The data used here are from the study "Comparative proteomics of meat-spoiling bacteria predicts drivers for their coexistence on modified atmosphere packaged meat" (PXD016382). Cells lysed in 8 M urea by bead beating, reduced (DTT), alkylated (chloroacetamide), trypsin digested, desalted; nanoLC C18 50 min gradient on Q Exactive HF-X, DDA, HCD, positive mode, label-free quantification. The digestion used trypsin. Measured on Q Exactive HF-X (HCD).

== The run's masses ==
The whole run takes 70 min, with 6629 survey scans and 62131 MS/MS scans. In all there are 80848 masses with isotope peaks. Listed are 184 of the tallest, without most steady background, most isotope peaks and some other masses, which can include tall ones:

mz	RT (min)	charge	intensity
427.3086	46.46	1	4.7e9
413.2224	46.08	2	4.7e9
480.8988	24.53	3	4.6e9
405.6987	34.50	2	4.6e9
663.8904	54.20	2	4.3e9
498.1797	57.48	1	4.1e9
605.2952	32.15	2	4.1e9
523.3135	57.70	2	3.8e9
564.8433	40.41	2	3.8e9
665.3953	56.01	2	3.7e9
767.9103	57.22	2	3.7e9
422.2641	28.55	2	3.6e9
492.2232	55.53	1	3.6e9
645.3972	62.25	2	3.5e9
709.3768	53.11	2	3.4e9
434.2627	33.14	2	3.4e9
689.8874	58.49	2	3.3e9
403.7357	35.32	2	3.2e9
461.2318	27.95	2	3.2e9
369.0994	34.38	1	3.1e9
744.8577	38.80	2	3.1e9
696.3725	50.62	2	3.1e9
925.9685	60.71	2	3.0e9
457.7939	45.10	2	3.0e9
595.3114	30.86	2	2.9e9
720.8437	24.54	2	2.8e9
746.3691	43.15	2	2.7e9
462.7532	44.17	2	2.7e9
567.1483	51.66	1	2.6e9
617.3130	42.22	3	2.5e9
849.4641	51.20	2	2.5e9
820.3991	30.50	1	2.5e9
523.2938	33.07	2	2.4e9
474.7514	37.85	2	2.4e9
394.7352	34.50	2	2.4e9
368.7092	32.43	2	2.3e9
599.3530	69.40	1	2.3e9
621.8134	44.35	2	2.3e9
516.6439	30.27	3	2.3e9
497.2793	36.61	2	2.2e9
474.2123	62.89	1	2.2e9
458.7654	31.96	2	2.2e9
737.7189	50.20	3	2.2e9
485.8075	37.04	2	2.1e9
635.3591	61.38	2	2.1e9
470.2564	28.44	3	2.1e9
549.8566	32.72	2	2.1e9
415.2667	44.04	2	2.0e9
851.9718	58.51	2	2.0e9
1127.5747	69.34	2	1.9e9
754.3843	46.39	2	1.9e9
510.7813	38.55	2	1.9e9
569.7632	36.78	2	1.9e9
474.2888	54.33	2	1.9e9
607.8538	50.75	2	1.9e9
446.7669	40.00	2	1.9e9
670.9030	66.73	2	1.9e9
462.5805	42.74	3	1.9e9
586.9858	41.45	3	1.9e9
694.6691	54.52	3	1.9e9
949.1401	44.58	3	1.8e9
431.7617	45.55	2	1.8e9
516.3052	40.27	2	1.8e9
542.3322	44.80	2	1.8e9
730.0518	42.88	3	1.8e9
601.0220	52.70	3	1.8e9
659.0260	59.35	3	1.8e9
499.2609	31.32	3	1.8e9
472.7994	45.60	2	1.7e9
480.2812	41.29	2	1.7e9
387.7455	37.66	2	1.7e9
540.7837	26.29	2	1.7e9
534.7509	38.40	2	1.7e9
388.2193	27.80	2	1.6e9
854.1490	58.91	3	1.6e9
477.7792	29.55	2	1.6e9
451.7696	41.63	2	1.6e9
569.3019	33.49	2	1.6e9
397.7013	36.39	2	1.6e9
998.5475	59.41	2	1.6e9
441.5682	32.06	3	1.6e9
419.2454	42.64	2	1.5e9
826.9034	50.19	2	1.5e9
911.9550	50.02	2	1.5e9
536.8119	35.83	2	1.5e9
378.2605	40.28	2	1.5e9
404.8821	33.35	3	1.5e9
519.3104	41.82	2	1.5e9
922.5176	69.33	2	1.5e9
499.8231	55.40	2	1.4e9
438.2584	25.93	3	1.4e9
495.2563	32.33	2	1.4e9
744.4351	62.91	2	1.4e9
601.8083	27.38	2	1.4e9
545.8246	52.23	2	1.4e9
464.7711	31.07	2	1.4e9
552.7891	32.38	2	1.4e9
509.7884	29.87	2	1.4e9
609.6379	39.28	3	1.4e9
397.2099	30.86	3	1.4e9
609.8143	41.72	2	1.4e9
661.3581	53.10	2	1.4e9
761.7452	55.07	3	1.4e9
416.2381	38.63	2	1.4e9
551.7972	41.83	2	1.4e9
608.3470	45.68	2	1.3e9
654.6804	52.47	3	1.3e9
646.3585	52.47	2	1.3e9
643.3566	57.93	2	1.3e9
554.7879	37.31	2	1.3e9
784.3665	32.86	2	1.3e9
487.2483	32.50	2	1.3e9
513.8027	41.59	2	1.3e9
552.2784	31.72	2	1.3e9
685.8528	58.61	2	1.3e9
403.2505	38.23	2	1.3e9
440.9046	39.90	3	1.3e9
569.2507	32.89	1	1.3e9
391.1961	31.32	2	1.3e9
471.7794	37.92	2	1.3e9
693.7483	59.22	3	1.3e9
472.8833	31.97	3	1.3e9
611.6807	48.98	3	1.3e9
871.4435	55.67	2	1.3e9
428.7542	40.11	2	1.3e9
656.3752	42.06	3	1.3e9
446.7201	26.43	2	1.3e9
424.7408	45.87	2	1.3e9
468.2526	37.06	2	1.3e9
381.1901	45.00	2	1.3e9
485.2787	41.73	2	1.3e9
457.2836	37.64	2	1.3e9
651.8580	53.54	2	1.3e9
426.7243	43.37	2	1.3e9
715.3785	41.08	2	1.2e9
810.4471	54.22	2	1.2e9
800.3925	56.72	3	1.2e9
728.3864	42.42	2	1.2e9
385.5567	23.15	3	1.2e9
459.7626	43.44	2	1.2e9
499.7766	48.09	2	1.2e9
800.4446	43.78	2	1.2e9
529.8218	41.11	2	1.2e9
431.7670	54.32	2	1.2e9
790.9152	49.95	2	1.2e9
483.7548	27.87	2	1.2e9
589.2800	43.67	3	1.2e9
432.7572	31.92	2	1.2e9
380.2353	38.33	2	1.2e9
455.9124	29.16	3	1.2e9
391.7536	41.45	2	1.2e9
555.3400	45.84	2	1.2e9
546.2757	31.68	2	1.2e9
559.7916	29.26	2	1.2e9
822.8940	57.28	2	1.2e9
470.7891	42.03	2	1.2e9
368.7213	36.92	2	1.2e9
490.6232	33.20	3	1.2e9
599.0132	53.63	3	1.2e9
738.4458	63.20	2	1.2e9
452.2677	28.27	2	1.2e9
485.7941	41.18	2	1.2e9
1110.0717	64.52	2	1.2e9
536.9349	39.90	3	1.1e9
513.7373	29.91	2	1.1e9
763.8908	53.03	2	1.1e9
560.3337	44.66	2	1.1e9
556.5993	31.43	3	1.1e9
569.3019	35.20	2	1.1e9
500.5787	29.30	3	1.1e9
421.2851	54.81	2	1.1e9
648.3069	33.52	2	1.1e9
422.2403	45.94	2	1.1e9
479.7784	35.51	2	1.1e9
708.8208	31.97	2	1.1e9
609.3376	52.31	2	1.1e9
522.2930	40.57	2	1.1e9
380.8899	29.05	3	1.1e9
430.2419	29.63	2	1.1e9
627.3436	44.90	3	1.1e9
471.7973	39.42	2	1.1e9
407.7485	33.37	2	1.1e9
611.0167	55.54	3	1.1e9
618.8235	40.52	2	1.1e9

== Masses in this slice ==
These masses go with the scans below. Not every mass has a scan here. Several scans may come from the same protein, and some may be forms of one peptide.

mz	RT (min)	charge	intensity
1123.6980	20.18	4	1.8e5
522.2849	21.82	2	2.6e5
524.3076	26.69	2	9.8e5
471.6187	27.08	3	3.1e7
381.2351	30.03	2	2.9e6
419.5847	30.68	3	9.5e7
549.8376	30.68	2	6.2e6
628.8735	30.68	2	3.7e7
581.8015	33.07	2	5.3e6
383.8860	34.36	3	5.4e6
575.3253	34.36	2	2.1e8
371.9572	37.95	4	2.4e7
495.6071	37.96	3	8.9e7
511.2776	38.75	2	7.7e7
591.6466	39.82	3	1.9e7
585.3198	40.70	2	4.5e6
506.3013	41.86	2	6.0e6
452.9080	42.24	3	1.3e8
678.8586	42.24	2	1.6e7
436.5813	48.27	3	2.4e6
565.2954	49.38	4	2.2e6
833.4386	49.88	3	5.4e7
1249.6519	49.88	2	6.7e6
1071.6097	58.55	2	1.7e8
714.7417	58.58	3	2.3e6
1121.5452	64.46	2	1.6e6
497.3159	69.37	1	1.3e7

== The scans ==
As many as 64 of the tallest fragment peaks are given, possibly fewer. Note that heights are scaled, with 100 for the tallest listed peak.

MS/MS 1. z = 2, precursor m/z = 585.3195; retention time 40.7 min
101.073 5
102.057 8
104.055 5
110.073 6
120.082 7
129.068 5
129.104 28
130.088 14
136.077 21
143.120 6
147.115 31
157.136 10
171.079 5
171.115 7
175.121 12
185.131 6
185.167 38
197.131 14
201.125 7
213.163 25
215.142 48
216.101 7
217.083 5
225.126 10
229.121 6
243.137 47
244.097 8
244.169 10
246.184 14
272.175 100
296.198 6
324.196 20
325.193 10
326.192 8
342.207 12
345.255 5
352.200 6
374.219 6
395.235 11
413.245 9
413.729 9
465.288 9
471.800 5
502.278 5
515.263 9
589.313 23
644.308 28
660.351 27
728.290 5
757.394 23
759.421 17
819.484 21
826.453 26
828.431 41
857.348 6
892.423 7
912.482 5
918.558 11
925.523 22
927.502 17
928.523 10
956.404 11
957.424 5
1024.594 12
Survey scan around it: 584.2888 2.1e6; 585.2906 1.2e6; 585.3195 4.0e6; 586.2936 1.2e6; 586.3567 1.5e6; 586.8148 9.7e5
Rank 1: ELVAIEQDPR (confident, 99%)
Peak labels:
y1 +R 175.121
y2 +P 272.175
y4 +QD 515.263
y5 +E 644.308
y6 +I 757.394
y7 +A 828.431
y8 +V 927.502
b2 +EL 243.137
b3 +V 342.207
b4 +A 413.245
b2-H2O 225.126
b3-H2O 324.196
b4-H2O 395.235
a1 102.057
a2 215.142
internal-VA-CO 143.120
internal-AI-CO 157.136
internal-VA 171.115
internal-AI 185.131
internal-LV-CO 185.167
internal-LV 213.163
internal-QD-CO 216.101
internal-QD 244.097
immonium Q 101.073

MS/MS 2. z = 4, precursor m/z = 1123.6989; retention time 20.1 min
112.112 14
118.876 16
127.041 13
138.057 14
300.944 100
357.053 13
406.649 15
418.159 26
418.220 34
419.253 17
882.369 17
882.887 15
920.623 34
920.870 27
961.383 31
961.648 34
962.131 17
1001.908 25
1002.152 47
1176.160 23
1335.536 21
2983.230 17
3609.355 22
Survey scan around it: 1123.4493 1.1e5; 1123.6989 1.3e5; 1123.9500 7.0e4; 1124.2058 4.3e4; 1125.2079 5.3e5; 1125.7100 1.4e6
Rank 1: unidentified

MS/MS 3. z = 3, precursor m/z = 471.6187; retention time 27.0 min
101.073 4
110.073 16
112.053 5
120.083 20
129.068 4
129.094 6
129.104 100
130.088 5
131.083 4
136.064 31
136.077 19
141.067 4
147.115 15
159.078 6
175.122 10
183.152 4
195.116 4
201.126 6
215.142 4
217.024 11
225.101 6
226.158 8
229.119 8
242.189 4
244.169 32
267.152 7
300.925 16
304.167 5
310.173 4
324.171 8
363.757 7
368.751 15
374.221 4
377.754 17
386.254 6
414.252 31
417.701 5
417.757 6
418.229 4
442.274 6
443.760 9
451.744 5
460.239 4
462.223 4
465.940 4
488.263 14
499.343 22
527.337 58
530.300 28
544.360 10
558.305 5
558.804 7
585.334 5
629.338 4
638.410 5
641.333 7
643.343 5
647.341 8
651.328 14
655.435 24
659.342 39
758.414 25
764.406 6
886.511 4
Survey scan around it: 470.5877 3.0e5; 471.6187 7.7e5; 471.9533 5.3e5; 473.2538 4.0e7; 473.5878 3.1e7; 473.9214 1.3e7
Rank 1: RGTVIKVEGTQPK (confident, 99%)
Peak labels:
y1 +K 147.115
y2 +P 244.169
y5 +GTQ 530.300
y6 +E 659.342
y7 +V 758.414
y8 +K 886.511
y8^2 443.760
b4 414.252
b5 +I 527.337
b6 +K 655.435
b7^2 +V 377.754
b8^2 +E 442.274
y1-H2O 129.104
y1-NH3 130.088
y2-H2O 226.158
y6-H2O 641.333
b6-NH3 638.410
b7-H2O^2 368.751
a4 386.254
a5 499.343
parent-NH3^3 465.940
internal-GT-CO 131.083
internal-GT-H2O 141.067
internal-GT 159.078
internal-TV 201.126
internal-VE 229.119
internal-IK 242.189
immonium Q 101.073

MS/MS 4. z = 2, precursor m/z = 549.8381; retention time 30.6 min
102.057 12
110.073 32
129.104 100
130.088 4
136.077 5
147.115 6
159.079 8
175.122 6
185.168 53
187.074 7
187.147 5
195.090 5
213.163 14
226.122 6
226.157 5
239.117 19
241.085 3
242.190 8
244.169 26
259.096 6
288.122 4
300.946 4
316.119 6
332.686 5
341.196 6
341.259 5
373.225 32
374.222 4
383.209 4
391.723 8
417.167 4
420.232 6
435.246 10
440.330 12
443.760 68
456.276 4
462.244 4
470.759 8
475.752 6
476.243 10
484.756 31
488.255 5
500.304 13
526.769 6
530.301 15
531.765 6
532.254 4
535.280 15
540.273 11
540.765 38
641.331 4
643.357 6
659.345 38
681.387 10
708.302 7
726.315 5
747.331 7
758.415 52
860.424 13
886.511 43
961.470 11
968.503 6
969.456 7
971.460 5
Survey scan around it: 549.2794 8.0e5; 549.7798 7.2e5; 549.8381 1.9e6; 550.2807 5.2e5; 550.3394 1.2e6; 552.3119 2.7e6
Compared with scan 3, this peptide measures about 314.17 Da lighter. The peaks in common include that scan's y1, y2, y5, y6, y7, y8 and y8^2. Moved by the same mass: that scan's b5 to 213.163 (b2 here), b6 to 341.259 (b3 here).
Rank 1: VIKVEGTQPK (confident, 99%)
Peak labels:
y1 +K 147.115
y2 +P 244.169
y5 +GTQ 530.301
y6 +E 659.345
y7 +V 758.415
y8 +K 886.511
y8^2 443.760
y9^2 +I 500.304
b2 +VI 213.163
b3 +K 341.259
b4 +V 440.330
y1-H2O 129.104
y1-NH3 130.088
y2-H2O 226.157
y6-H2O 641.331
y8-NH3^2 435.246
a2 185.168
internal-GT 159.079
internal-EG 187.074
internal-QP 226.122
internal-IK 242.190
internal-EGT 288.122
immonium E 102.057

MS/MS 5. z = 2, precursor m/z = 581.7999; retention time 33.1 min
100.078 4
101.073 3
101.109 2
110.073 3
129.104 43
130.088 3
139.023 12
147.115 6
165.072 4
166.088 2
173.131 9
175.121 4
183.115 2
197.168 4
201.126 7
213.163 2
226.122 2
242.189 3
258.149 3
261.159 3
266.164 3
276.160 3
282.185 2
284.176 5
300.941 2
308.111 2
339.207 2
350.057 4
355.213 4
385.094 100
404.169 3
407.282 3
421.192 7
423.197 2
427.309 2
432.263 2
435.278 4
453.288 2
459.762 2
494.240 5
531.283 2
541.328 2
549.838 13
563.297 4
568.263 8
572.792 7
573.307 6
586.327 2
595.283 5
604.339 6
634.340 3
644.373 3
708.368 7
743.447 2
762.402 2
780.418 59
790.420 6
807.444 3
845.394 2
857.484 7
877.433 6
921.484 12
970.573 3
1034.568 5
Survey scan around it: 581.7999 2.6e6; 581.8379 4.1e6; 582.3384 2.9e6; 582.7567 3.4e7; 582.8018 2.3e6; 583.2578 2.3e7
Rank 1: EDKWGGTLEK (fairly confident, 85%)
Peak labels:
y1 +K 147.115
y2 +E 276.160
y6 604.339
y7 +W 790.420
y8^2 +K 459.762
y1-H2O 129.104
y1-NH3 130.088
y2-H2O 258.149
y6-H2O 586.327
parent-H2O^2 572.792
immonium K 101.109

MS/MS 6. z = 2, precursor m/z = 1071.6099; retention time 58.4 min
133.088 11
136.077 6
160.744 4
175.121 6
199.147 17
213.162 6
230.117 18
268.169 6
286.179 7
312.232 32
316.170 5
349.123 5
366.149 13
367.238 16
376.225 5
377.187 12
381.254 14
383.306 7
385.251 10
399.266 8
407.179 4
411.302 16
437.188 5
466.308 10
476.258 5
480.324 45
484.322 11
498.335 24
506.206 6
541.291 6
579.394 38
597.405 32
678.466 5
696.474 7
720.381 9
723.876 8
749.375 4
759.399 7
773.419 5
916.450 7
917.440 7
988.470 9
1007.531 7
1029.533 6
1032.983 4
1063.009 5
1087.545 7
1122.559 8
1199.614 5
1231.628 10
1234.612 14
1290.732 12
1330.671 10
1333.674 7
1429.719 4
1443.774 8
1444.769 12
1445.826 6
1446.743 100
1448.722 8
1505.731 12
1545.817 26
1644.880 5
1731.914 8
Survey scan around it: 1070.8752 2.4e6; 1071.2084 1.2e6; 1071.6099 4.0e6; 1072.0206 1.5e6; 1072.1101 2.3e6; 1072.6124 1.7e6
Rank 1: VVLVSVVPNIDTSVC(cam)AIQTK (confident, 99%)
Peak labels:
y3 +QTK 376.225
y6 +C(cam)AI 720.381
y9 +TSV 1007.531
y10 +D 1122.559
y13 +PNI 1446.743
y13^2 723.876
y14 +V 1545.817
y15 +V 1644.880
y16 +S 1731.914
b2 +VV 199.147
b3 +L 312.232
b4 +V 411.302
b5 +S 498.335
b6 +V 597.405
b7 +V 696.474
y13-NH3 1429.719
b5-H2O 480.324
b6-H2O 579.394
b7-H2O 678.466
a4 383.306
internal-VL 213.162
internal-QT 230.117
internal-VSV-H2O 268.169
internal-VSV 286.179
internal-VSVV 385.251
internal-VLVS 399.266

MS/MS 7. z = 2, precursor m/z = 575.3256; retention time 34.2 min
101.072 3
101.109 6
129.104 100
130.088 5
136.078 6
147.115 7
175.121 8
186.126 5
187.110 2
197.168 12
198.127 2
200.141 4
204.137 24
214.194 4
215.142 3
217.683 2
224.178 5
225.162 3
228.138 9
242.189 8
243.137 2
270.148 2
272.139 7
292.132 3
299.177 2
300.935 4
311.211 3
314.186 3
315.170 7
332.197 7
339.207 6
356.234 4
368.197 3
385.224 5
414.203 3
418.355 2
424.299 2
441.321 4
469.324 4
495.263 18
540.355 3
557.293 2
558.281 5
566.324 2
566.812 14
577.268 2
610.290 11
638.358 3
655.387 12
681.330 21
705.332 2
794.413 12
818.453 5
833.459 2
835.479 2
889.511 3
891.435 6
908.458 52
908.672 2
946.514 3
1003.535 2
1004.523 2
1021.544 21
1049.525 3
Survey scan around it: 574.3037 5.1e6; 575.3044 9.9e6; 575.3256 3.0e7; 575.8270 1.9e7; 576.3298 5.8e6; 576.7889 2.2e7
Rank 1: KINLADYQGK (confident, 99%)
Peak labels:
y1 +K 147.115
y2 +G 204.137
y3 +Q 332.197
y4 +Y 495.263
y5 +D 610.290
y6 +A 681.330
y7 +L 794.413
y8 +N 908.458
y9 +I 1021.544
b2 +KI 242.189
b3 +N 356.234
b4 +L 469.324
b5 +A 540.355
b6 +D 655.387
b7 +Y 818.453
b8 +Q 946.514
b9 +G 1003.535
y1-H2O 129.104
y1-NH3 130.088
y2-H2O 186.126
y2-NH3 187.110
y3-H2O 314.186
y3-NH3 315.170
y8-NH3 891.435
y9-NH3 1004.523
b2-H2O 224.178
b2-NH3 225.162
b3-NH3 339.207
b6-NH3 638.358
a1 101.109
a2 214.194
a4 441.321
parent-H2O^2 566.324
parent-NH3^2 566.812
internal-IN-CO 200.141
internal-IN 228.138
internal-YQ 292.132
internal-NLA 299.177
internal-NLAD 414.203
immonium Q 101.072
immonium Y 136.078

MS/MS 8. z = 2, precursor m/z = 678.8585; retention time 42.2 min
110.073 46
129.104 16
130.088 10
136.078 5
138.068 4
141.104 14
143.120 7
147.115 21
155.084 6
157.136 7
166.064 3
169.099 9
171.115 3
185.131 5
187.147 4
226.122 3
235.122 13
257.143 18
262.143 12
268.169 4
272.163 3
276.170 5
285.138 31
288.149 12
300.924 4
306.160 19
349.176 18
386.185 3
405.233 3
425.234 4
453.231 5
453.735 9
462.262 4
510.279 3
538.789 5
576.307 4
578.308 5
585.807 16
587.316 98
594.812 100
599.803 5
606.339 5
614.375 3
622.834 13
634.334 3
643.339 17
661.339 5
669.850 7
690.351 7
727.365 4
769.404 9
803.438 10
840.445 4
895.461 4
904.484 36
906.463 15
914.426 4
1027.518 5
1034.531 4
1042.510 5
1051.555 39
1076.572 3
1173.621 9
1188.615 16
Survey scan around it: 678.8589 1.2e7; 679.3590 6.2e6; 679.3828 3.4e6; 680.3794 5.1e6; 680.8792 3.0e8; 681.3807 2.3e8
Rank 1: APHFTLNNLSDK (confident, 99%)
Peak labels:
y1 +K 147.115
y2 +D 262.143
y3 +S 349.176
y4 +L 462.262
y5 +N 576.307
y6 +N 690.351
y7 +L 803.438
y8 +T 904.484
y9 +F 1051.555
y10 +H 1188.615
y10^2 594.812
y11^2 +P 643.339
b2 +AP 169.099
b3 +H 306.160
b4 +F 453.231
b8 895.461
y1-H2O 129.104
y1-NH3 130.088
y9-NH3 1034.531
y10-H2O^2 585.807
y11-H2O^2 634.334
b3-H2O 288.149
a2 141.104
a4 425.234
parent-H2O^2 669.850
internal-PH 235.122
internal-HF-CO 257.143
internal-HF 285.138
internal-HFT 386.185
immonium H 110.073
Likely interfering peptide: IAPGIHYTMGGIK, charge 2, m/z 679.38; its peaks: b2 185.131, y6 606.339, y7 769.404, y8 906.463, y10 1076.572, y11 1173.621

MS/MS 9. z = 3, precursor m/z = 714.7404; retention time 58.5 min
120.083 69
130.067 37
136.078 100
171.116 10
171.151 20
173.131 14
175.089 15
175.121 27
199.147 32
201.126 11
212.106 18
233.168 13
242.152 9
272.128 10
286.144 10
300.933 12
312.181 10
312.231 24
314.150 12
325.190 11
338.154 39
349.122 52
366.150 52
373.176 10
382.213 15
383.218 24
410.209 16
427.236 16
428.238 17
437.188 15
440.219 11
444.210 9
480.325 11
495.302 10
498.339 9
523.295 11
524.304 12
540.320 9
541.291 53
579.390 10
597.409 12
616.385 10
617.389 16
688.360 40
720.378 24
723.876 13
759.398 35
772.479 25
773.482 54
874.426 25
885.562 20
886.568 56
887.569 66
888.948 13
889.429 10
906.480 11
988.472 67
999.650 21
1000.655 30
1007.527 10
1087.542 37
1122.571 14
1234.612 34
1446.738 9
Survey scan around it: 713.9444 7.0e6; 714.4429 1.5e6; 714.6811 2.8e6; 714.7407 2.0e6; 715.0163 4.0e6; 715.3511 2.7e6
Same neutral mass as scan 6, in a different charge state and at about the same time. Recurring here: that scan's b2, b3, b5, b6, y6, y9, y13 and y13^2.
Rank 1: VVLVSVVPNIDTSVC(cam)AIQTK (fairly confident, 90%)
Peak labels:
y6 720.378
y8 +SV 906.480
y9 +T 1007.527
y13 1446.738
y13^2 723.876
b2 +VV 199.147
b3 +L 312.231
b5 +VS 498.339
b6 +V 597.409
b5-H2O 480.325
b6-H2O 579.390
a2 171.151

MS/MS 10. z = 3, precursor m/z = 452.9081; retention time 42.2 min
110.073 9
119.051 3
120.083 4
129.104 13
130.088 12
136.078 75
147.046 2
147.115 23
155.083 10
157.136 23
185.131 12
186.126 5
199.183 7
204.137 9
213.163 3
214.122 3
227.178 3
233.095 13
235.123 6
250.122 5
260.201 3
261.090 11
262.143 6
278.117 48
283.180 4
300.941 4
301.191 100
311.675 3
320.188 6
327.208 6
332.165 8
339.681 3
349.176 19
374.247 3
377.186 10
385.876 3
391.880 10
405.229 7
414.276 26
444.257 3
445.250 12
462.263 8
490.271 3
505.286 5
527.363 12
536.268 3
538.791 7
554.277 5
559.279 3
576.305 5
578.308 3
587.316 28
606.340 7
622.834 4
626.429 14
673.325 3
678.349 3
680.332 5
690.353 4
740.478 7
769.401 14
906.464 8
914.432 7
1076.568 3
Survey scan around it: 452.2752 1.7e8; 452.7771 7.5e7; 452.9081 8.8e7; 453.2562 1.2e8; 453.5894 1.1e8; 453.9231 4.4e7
Same neutral mass as scan 8, in a different charge state and at about the same time. Recurring here: scan 8's y1, y2, y3, y4, y5 and y6.
Rank 1: APHFTLNNLSDK (fairly confident, 90%)
Peak labels:
y1 +K 147.115
y2 +D 262.143
y3 +S 349.176
y4 +L 462.263
y5 +N 576.305
y6 +N 690.353
b5 554.277
y1-H2O 129.104
y1-NH3 130.088
y5-NH3 559.279
y6-NH3 673.325
b5-H2O 536.268
immonium H 110.073
immonium F 120.083
Likely interfering peptide: YNVIIPGK, charge 2, m/z 452.27; its peaks: y2 204.137, b2 278.117, y3 301.191, b3 377.186, y4 414.276, b4 490.271, y5 527.363, y6 626.429, y7 740.478

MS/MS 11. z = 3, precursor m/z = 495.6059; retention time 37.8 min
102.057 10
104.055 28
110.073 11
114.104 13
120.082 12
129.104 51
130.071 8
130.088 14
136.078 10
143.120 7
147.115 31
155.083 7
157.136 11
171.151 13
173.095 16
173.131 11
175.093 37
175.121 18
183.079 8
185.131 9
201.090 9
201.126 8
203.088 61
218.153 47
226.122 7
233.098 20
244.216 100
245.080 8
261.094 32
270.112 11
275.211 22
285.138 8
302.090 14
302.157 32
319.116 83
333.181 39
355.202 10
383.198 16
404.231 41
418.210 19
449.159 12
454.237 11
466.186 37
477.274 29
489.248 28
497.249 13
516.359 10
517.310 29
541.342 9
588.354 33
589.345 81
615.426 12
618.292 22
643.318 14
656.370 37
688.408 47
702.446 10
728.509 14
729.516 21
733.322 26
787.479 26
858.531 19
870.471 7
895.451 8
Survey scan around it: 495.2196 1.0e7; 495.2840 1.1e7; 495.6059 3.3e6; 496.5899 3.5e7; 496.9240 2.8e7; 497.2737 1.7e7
Against scan 8, the neutral mass is about 128.09 Da heavier. Recurring here: that scan's b8 and y1. Shifted by that mass: scan 8's y3 to 477.274 (y4 here).
Rank 1: APHFTLNNLSDKK (fairly confident, 90%)
Peak labels:
y1 +K 147.115
y2 +K 275.211
y4 +SD 477.274
b8 895.451
y1-NH3 130.088
immonium H 110.073
immonium F 120.082

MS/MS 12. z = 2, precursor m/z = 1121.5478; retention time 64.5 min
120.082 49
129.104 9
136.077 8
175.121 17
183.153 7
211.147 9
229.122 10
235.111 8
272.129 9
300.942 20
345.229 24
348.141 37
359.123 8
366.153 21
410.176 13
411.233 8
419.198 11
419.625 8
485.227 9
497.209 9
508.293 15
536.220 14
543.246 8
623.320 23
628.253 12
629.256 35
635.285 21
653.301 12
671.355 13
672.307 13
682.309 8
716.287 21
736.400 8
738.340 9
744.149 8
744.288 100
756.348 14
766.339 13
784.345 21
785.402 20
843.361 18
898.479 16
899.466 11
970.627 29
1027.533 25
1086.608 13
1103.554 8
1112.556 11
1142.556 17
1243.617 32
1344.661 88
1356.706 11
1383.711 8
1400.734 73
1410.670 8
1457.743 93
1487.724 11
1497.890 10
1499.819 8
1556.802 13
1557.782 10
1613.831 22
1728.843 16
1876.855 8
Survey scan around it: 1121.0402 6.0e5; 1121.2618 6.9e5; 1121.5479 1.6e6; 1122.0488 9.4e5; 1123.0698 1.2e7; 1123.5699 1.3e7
Rank 1: MSFFDGVITTDELNYYGLR picked at isotope +1 (confident, 99%)
Peak labels:
y1 +R 175.121
y3 +GL 345.229
y4 +Y 508.293
y5 +Y 671.355
y6 +N 785.402
y7 +L 898.479
y8 +E 1027.533
y9 +D 1142.556
y10 +T 1243.617
y11 +T 1344.661
y12 +I 1457.743
y13 +V 1556.802
y14 +G 1613.831
y15 +D 1728.843
b3 +MSF 366.153
b5 +FD 628.253
b7 +GV 784.345
b3-H2O 348.141
b7-H2O 766.339
a7 756.348
internal-SF 235.111
internal-DGV 272.129
internal-FFD 410.176
internal-FDGV 419.198
internal-SFFD 497.209
immonium F 120.082
immonium Y 136.077
b5+i 629.256

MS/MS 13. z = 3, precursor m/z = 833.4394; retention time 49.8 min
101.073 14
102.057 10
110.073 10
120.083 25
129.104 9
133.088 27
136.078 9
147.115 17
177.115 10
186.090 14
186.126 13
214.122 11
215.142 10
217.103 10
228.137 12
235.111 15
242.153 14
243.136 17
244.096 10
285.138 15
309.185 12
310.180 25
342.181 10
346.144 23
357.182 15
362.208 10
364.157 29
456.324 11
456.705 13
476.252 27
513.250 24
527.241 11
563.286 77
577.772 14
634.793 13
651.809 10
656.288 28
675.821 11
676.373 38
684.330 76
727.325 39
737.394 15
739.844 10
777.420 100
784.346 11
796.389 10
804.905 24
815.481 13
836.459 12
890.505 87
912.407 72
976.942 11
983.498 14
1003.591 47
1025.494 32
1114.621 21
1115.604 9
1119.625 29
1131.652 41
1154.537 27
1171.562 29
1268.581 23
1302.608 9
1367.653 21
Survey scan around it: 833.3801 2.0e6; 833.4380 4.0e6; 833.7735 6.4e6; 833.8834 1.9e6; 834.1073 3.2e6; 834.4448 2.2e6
Rank 1: HFNQEAGQLENVQLITISNNTK (confident, 99%)
Peak labels:
y1 +K 147.115
y3 +NT 362.208
y4 +N 476.252
y5 +S 563.286
y6 +I 676.373
y7 +T 777.420
y8 +I 890.505
y9 +L 1003.591
y10 +Q 1131.652
b2 +HF 285.138
b4 +NQ 527.241
b5 +E 656.288
b6 +A 727.325
b7 +G 784.346
b8 +Q 912.407
b8^2 456.705
b9 +L 1025.494
b9^2 513.250
b10 +E 1154.537
b10^2 577.772
b11 +N 1268.581
b11^2 634.793
b12 +V 1367.653
b12^2 684.330
b14^2 +QL 804.905
y1-H2O 129.104
y10-NH3 1114.621
b12-NH3^2 675.821
b13-NH3^2 739.844
b14-NH3^2 796.389
internal-GQ 186.090
internal-NV-CO 186.126
internal-NV 214.122
internal-IT 215.142
internal-VQ 228.137
internal-QL 242.153
internal-LE 243.136
internal-EN 244.096
internal-NVQ 342.181
internal-LEN 357.182
immonium Q 101.073
immonium E 102.057
immonium H 110.073
immonium F 120.083

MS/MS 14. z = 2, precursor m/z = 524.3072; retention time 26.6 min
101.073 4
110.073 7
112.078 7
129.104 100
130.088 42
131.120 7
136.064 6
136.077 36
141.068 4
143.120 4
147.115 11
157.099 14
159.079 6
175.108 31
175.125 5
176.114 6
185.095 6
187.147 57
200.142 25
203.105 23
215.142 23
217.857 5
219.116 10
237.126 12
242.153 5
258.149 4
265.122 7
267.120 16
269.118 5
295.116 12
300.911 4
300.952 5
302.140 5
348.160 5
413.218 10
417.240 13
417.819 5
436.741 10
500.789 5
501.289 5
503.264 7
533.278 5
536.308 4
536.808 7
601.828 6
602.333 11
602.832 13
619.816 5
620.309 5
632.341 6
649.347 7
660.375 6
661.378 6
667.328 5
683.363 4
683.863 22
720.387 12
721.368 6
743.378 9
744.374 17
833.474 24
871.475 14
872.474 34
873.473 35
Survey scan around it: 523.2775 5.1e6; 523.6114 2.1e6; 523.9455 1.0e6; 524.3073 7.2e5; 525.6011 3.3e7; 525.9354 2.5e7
Rank 1: TILAHVHEK (confident, 99%)
Peak labels:
y1 +K 147.115
y3 +HE 413.218
y5 +HV 649.347
y6 +A 720.387
y7 +L 833.474
y7^2 417.240
b2 +TI 215.142
y1-H2O 129.104
y1-NH3 130.088
y2-H2O 258.149
a2 187.147
immonium H 110.073

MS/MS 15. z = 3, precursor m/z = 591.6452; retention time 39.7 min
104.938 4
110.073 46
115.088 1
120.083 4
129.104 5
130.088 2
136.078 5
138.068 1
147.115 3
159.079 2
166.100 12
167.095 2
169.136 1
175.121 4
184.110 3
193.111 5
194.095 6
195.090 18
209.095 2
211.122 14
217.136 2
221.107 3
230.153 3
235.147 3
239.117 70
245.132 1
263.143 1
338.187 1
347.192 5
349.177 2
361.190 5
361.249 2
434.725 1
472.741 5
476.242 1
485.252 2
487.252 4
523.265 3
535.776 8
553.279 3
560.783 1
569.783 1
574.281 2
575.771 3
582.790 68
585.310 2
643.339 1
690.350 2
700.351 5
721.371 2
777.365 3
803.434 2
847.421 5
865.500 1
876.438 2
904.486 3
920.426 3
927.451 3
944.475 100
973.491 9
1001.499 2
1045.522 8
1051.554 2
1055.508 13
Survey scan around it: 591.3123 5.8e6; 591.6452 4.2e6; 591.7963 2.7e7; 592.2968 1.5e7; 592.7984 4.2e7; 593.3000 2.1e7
Rank 1: TGEKAPHFTLNNLSDK picked at isotope +1 (fairly confident, 95%)
Peak labels:
y1 +K 147.115
y3 +SD 349.177
y6 +NNL 690.350
y7 +L 803.434
y8 +T 904.486
y9 +F 1051.554
y11^2 +PH 643.339
b2 +TG 159.079
b7 721.371
b7^2 361.190
b8^2 +F 434.725
b9^2 +T 485.252
y1-H2O 129.104
y1-NH3 130.088
b9-H2O^2 476.242
parent-H2O^3 585.310
immonium H 110.073
immonium F 120.083

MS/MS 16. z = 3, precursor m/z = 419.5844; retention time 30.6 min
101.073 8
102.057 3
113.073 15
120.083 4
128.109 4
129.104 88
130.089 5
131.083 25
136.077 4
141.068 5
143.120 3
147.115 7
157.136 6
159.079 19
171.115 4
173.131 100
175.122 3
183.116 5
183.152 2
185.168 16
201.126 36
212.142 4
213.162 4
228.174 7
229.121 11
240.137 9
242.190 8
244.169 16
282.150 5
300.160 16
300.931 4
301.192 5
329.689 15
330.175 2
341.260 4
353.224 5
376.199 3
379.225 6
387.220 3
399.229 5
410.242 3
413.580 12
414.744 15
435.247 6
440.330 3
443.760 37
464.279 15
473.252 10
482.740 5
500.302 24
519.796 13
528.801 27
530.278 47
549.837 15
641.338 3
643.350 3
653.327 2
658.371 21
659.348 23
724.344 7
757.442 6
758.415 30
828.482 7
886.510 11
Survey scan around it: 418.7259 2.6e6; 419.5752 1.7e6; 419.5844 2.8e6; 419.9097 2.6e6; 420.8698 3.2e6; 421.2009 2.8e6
Relative to scan 3, the neutral mass is about 156.10 Da lighter. The peaks in common include that scan's y1, y2, y6, y7, y8 and y8^2.
Rank 1: GTVIKVEGTQPK (confident, 99%)
Peak labels:
y1 +K 147.115
y2 +P 244.169
y6 659.348
y6^2 330.175
y7 +V 758.415
y8 +K 886.510
y8^2 443.760
y9^2 +I 500.302
y10^2 +V 549.837
b2 +GT 159.079
y1-H2O 129.104
y1-NH3 130.089
y6-H2O 641.338
y8-NH3^2 435.247
b2-H2O 141.068
b3-H2O 240.137
b4-H2O 353.224
a2 131.083
parent-H2O^3 413.580
internal-VIK 341.260
internal-VIKV 440.330
immonium Q 101.073
immonium E 102.057
Likely interfering peptide: TVEVAVKGPGSGR, charge 3, m/z 419.58; its peaks: y1 175.122, b2 201.126, y4 376.199, y5 473.252, y6 530.278, y7 658.371, y8 757.442, y9 828.482

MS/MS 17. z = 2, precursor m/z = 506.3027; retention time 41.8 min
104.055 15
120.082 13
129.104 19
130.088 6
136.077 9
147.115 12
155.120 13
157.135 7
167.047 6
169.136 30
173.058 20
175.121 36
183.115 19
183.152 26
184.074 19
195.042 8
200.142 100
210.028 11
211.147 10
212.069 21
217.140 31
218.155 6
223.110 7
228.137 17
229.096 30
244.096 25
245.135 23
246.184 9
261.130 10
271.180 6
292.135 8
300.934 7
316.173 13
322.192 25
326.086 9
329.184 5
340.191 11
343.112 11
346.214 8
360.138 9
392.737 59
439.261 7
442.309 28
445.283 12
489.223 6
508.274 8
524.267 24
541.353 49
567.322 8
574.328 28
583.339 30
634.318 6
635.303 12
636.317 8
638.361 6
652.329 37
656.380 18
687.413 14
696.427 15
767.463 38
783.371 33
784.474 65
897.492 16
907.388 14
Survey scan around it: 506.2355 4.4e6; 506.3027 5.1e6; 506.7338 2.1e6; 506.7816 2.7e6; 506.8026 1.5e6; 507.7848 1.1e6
Rank 1: NLPLEVQAK (fairly confident, 90%)
Peak labels:
y1 +K 147.115
y2 +A 218.155
y3 +Q 346.214
y4 +V 445.283
y5 +E 574.328
y6 +L 687.413
y7 +P 784.474
y7^2 392.737
b2 +NL 228.137
b5 +PLE 567.322
y1-H2O 129.104
y1-NH3 130.088
y3-NH3 329.184
a2 200.142
internal-PLE 340.191
internal-PLEV 439.261
internal-PLEVQA 638.361
Likely interfering peptide: LMALGLTHR, charge 2, m/z 506.29; its peaks: y1 175.121, b2 245.135, b3 316.173, y5 583.339, y6 696.427, y7 767.463

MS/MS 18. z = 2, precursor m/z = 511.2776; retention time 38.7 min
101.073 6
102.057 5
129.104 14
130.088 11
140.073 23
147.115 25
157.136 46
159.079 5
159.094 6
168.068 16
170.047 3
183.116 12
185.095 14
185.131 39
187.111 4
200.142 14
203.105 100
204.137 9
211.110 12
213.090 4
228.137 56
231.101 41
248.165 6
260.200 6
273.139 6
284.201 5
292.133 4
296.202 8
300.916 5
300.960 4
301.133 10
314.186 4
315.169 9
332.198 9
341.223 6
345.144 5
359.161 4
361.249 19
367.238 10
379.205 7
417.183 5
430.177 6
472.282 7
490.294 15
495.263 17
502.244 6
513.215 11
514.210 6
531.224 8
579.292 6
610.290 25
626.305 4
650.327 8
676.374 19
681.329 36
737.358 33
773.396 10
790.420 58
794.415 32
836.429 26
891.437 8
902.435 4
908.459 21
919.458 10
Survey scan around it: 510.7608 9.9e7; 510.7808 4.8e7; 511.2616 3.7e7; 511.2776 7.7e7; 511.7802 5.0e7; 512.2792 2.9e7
Against scan 7, this peptide measures about 128.10 Da lighter. Shared peaks include that scan's y1, y2, y3, y4, y5, y6, y7 and y8. Shifted by that mass: that scan's b3 to 228.137 (b2 here), b4 to 341.223 (b3 here).
Rank 1: INLADYQGK (confident, 99%)
Peak labels:
y1 +K 147.115
y2 +G 204.137
y3 +Q 332.198
y4 +Y 495.263
y5 +D 610.290
y6 +A 681.329
y7 +L 794.415
y8 +N 908.459
b2 +IN 228.137
b3 +L 341.223
y1-H2O 129.104
y1-NH3 130.088
y2-NH3 187.111
y3-H2O 314.186
y3-NH3 315.169
y8-NH3 891.437
b2-NH3 211.110
a2 200.142
immonium Q 101.073
Likely interfering peptide: ALVSAAEMTK, charge 2, m/z 510.78; its peaks: b2 185.131, y2 248.165, b3 284.201, y3 379.205, y5 579.292, y6 650.327, y7 737.358, b8 773.396, y8 836.429

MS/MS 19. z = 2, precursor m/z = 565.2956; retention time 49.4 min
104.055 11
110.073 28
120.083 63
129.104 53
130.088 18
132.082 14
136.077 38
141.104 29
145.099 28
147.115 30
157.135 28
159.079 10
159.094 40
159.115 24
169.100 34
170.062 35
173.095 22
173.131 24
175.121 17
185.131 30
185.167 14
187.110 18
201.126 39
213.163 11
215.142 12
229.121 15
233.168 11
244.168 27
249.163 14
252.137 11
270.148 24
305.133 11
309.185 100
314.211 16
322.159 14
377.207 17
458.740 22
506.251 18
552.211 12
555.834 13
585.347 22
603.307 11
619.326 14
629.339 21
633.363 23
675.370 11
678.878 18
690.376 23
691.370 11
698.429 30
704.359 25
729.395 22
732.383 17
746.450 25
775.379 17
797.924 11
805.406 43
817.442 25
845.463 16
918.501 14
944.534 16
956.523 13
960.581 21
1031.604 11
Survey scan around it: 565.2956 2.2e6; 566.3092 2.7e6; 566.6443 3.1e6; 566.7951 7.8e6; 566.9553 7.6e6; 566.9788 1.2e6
Rank 1: unassigned

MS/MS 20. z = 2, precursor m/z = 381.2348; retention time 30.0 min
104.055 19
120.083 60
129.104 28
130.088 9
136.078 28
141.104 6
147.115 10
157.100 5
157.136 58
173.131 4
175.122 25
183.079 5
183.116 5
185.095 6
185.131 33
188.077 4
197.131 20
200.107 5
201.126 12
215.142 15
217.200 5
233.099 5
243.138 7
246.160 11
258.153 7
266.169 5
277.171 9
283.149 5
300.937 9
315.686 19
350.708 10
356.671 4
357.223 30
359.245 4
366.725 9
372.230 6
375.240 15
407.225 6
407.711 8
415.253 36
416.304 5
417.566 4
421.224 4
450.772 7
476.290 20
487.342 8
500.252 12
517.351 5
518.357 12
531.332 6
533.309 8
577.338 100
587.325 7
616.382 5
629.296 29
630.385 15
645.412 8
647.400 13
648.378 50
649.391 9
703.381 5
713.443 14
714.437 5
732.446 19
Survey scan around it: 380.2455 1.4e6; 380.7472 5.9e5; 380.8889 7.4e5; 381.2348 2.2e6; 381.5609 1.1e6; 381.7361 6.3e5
Rank 1: LATTSIR (confident, 98%)
Peak labels:
y1 +R 175.122
y3 +SI 375.240
y4 +T 476.290
y5 +T 577.338
y6 +A 648.378
b2 +LA 185.131
y6-H2O^2 315.686
a2 157.136
parent-H2O^2 372.230

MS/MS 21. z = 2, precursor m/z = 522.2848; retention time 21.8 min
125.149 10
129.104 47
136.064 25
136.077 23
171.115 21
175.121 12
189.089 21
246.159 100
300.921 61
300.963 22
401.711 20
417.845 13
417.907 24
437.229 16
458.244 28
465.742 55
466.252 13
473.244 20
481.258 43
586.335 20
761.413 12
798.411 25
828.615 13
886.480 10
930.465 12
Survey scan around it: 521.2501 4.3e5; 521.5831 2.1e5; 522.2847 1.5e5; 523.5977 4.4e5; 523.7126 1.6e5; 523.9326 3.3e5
Rank 1: IGATDKPDAR (confident, 98%)
Peak labels:
y1 +R 175.121
y2 +A 246.159
y4 +PD 458.244
y5 +K 586.335
y7^2 +TD 401.711
y8^2 +A 437.229
y9 +G 930.465
y9^2 465.742
b2 +IG 171.115
b8 798.411

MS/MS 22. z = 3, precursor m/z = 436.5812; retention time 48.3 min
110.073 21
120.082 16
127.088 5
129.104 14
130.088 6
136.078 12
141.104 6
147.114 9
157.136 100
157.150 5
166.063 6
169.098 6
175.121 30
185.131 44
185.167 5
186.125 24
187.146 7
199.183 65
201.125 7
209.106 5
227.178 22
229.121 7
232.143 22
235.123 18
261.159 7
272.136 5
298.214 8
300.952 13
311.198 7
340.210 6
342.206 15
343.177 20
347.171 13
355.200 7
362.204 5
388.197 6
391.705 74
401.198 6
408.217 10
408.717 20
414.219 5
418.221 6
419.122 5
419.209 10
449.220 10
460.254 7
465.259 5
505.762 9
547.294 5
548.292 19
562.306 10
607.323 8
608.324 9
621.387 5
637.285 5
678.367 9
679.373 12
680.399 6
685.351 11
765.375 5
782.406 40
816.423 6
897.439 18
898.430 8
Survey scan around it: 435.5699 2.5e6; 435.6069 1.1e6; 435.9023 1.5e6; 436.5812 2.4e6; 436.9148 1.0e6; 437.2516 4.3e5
Rank 1: ALLIDPHWTNK (confident, 99%)
Peak labels:
y1 +K 147.114
y2 +N 261.159
y3 +T 362.204
y4 +W 548.292
y5 +H 685.351
y5^2 343.177
y6 +P 782.406
y6^2 391.705
y7 +D 897.439
y7^2 449.220
y8^2 +I 505.762
y9^2 +L 562.306
b2 +AL 185.131
b3 +L 298.214
y1-H2O 129.104
y1-NH3 130.088
y6-NH3 765.375
a2 157.136
internal-LL-CO 199.183
internal-ID-CO 201.125
internal-LL 227.178
internal-ID 229.121
internal-PH 235.123
internal-LID 342.206
immonium H 110.073
Likely interfering peptide: NVYIHAFLDGR, charge 3, m/z 435.57; its peaks: y1 175.121, y2 232.143, y3 347.171, y4 460.254, y5 607.323, y6 678.367

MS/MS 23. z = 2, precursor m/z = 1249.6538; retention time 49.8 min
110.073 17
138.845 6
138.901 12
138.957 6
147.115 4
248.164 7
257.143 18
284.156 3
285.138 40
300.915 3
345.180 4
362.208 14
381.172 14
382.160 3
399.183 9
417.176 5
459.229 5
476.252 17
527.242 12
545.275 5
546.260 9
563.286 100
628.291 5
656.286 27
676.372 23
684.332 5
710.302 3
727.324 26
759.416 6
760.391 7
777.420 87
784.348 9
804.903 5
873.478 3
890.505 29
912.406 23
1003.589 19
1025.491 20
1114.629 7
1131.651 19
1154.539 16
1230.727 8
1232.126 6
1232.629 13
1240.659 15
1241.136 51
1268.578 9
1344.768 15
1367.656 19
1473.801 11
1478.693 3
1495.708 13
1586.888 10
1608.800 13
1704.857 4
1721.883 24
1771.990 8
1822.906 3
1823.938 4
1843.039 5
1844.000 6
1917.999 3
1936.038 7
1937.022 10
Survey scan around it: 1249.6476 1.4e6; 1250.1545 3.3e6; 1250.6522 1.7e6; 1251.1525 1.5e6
Same neutral mass as scan 13, at another charge and at about the same time. Shared peaks include scan 13's y3, y4, y5, y6, y7, y8, y9 and y10.
Rank 1: HFNQEAGQLENVQLITISNNTK (confident, 99%)
Peak labels:
y1 +K 147.115
y2 +T 248.164
y3 +N 362.208
y4 +N 476.252
y5 +S 563.286
y6 +I 676.372
y7 +T 777.420
y8 +I 890.505
y9 +L 1003.589
y10 +Q 1131.651
y11 +V 1230.727
y12 +N 1344.768
y13 +E 1473.801
y14 +L 1586.888
y16 +GQ 1771.990
b2 +HF 285.138
b3 +N 399.183
b4 +Q 527.242
b5 +E 656.286
b6 +A 727.324
b7 +G 784.348
b8 +Q 912.406
b9 +L 1025.491
b10 +E 1154.539
b11 +N 1268.578
b12 +V 1367.656
b12^2 684.332
b13 +Q 1495.708
b14 +L 1608.800
b14^2 804.903
b15 +I 1721.883
y3-NH3 345.180
y4-NH3 459.229
y5-H2O 545.275
y5-NH3 546.260
y7-H2O 759.416
y7-NH3 760.391
y8-NH3 873.478
y10-NH3 1114.629
b3-H2O 381.172
b3-NH3 382.160
b6-NH3 710.302
b13-NH3 1478.693
b15-NH3 1704.857
b17-H2O 1917.999
a2 257.143
a5 628.291
parent-NH3^2 1241.136
internal-SNNT 417.176
immonium H 110.073

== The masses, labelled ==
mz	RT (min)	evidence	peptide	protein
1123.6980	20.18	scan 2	unlabelled	-
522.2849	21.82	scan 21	IGATDKPDAR	MraY family glycosyltransferase (A0AAW9JTB8)
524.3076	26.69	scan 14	TILAHVHEK	NADH-dependent flavin oxidoreductase (A0AAW9K213)
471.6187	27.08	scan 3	RGTVIKVEGTQPK	tpx
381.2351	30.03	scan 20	LATTSIR	MerR family transcriptional regulator (A0AAW9K3A0)
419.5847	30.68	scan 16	GTVIKVEGTQPK	tpx
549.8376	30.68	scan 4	VIKVEGTQPK	tpx
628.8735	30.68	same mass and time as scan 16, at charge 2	GTVIKVEGTQPK	tpx
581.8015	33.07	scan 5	EDKWGGTLEK	NADH-dependent flavin oxidoreductase (A0AAW9K213)
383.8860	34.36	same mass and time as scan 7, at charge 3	KINLADYQGK	tpx
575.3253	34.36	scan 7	KINLADYQGK	tpx
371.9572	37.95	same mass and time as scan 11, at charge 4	APHFTLNNLSDKK	tpx
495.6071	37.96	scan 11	APHFTLNNLSDKK	tpx
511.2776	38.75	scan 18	INLADYQGK	tpx
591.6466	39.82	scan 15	TGEKAPHFTLNNLSDK picked at isotope +1	tpx
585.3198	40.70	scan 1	ELVAIEQDPR	MerR family transcriptional regulator (A0AAW9K3A0)
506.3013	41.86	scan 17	NLPLEVQAK	-
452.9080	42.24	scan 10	APHFTLNNLSDK	tpx
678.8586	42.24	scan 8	APHFTLNNLSDK	tpx
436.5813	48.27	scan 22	ALLIDPHWTNK	NADH-dependent flavin oxidoreductase (A0AAW9K213)
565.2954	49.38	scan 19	unlabelled	-
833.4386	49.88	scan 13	HFNQEAGQLENVQLITISNNTK	tpx
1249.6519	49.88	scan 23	HFNQEAGQLENVQLITISNNTK	tpx
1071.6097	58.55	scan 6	VVLVSVVPNIDTSVC(cam)AIQTK	tpx
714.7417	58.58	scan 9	VVLVSVVPNIDTSVC(cam)AIQTK	tpx
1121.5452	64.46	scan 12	MSFFDGVITTDELNYYGLR picked at isotope +1	NADH-dependent flavin oxidoreductase (A0AAW9K213)
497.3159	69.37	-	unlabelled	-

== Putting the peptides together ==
- Scans 1 and 20: 2 peptides of MerR family transcriptional regulator (RAK27_08465, A0AAW9K3A0). These scans cover residues 10-16 and 67-76 of its 276 residues.
- Scans 3, 4, 6, 7, 8, 9, 10, 11, 13, 15, 16, 18 and 23: 10 peptides of Thiol peroxidase (tpx, A0AAW9K8T2). These scans cover residues 6-86 of its 163 residues.
- Scans 5, 12, 14 and 22: 4 peptides of NADH-dependent flavin oxidoreductase (RAK27_14185, A0AAW9K213). These scans cover residues 29-47, 186-195, 275-283 and 317-327 of its 368 residues.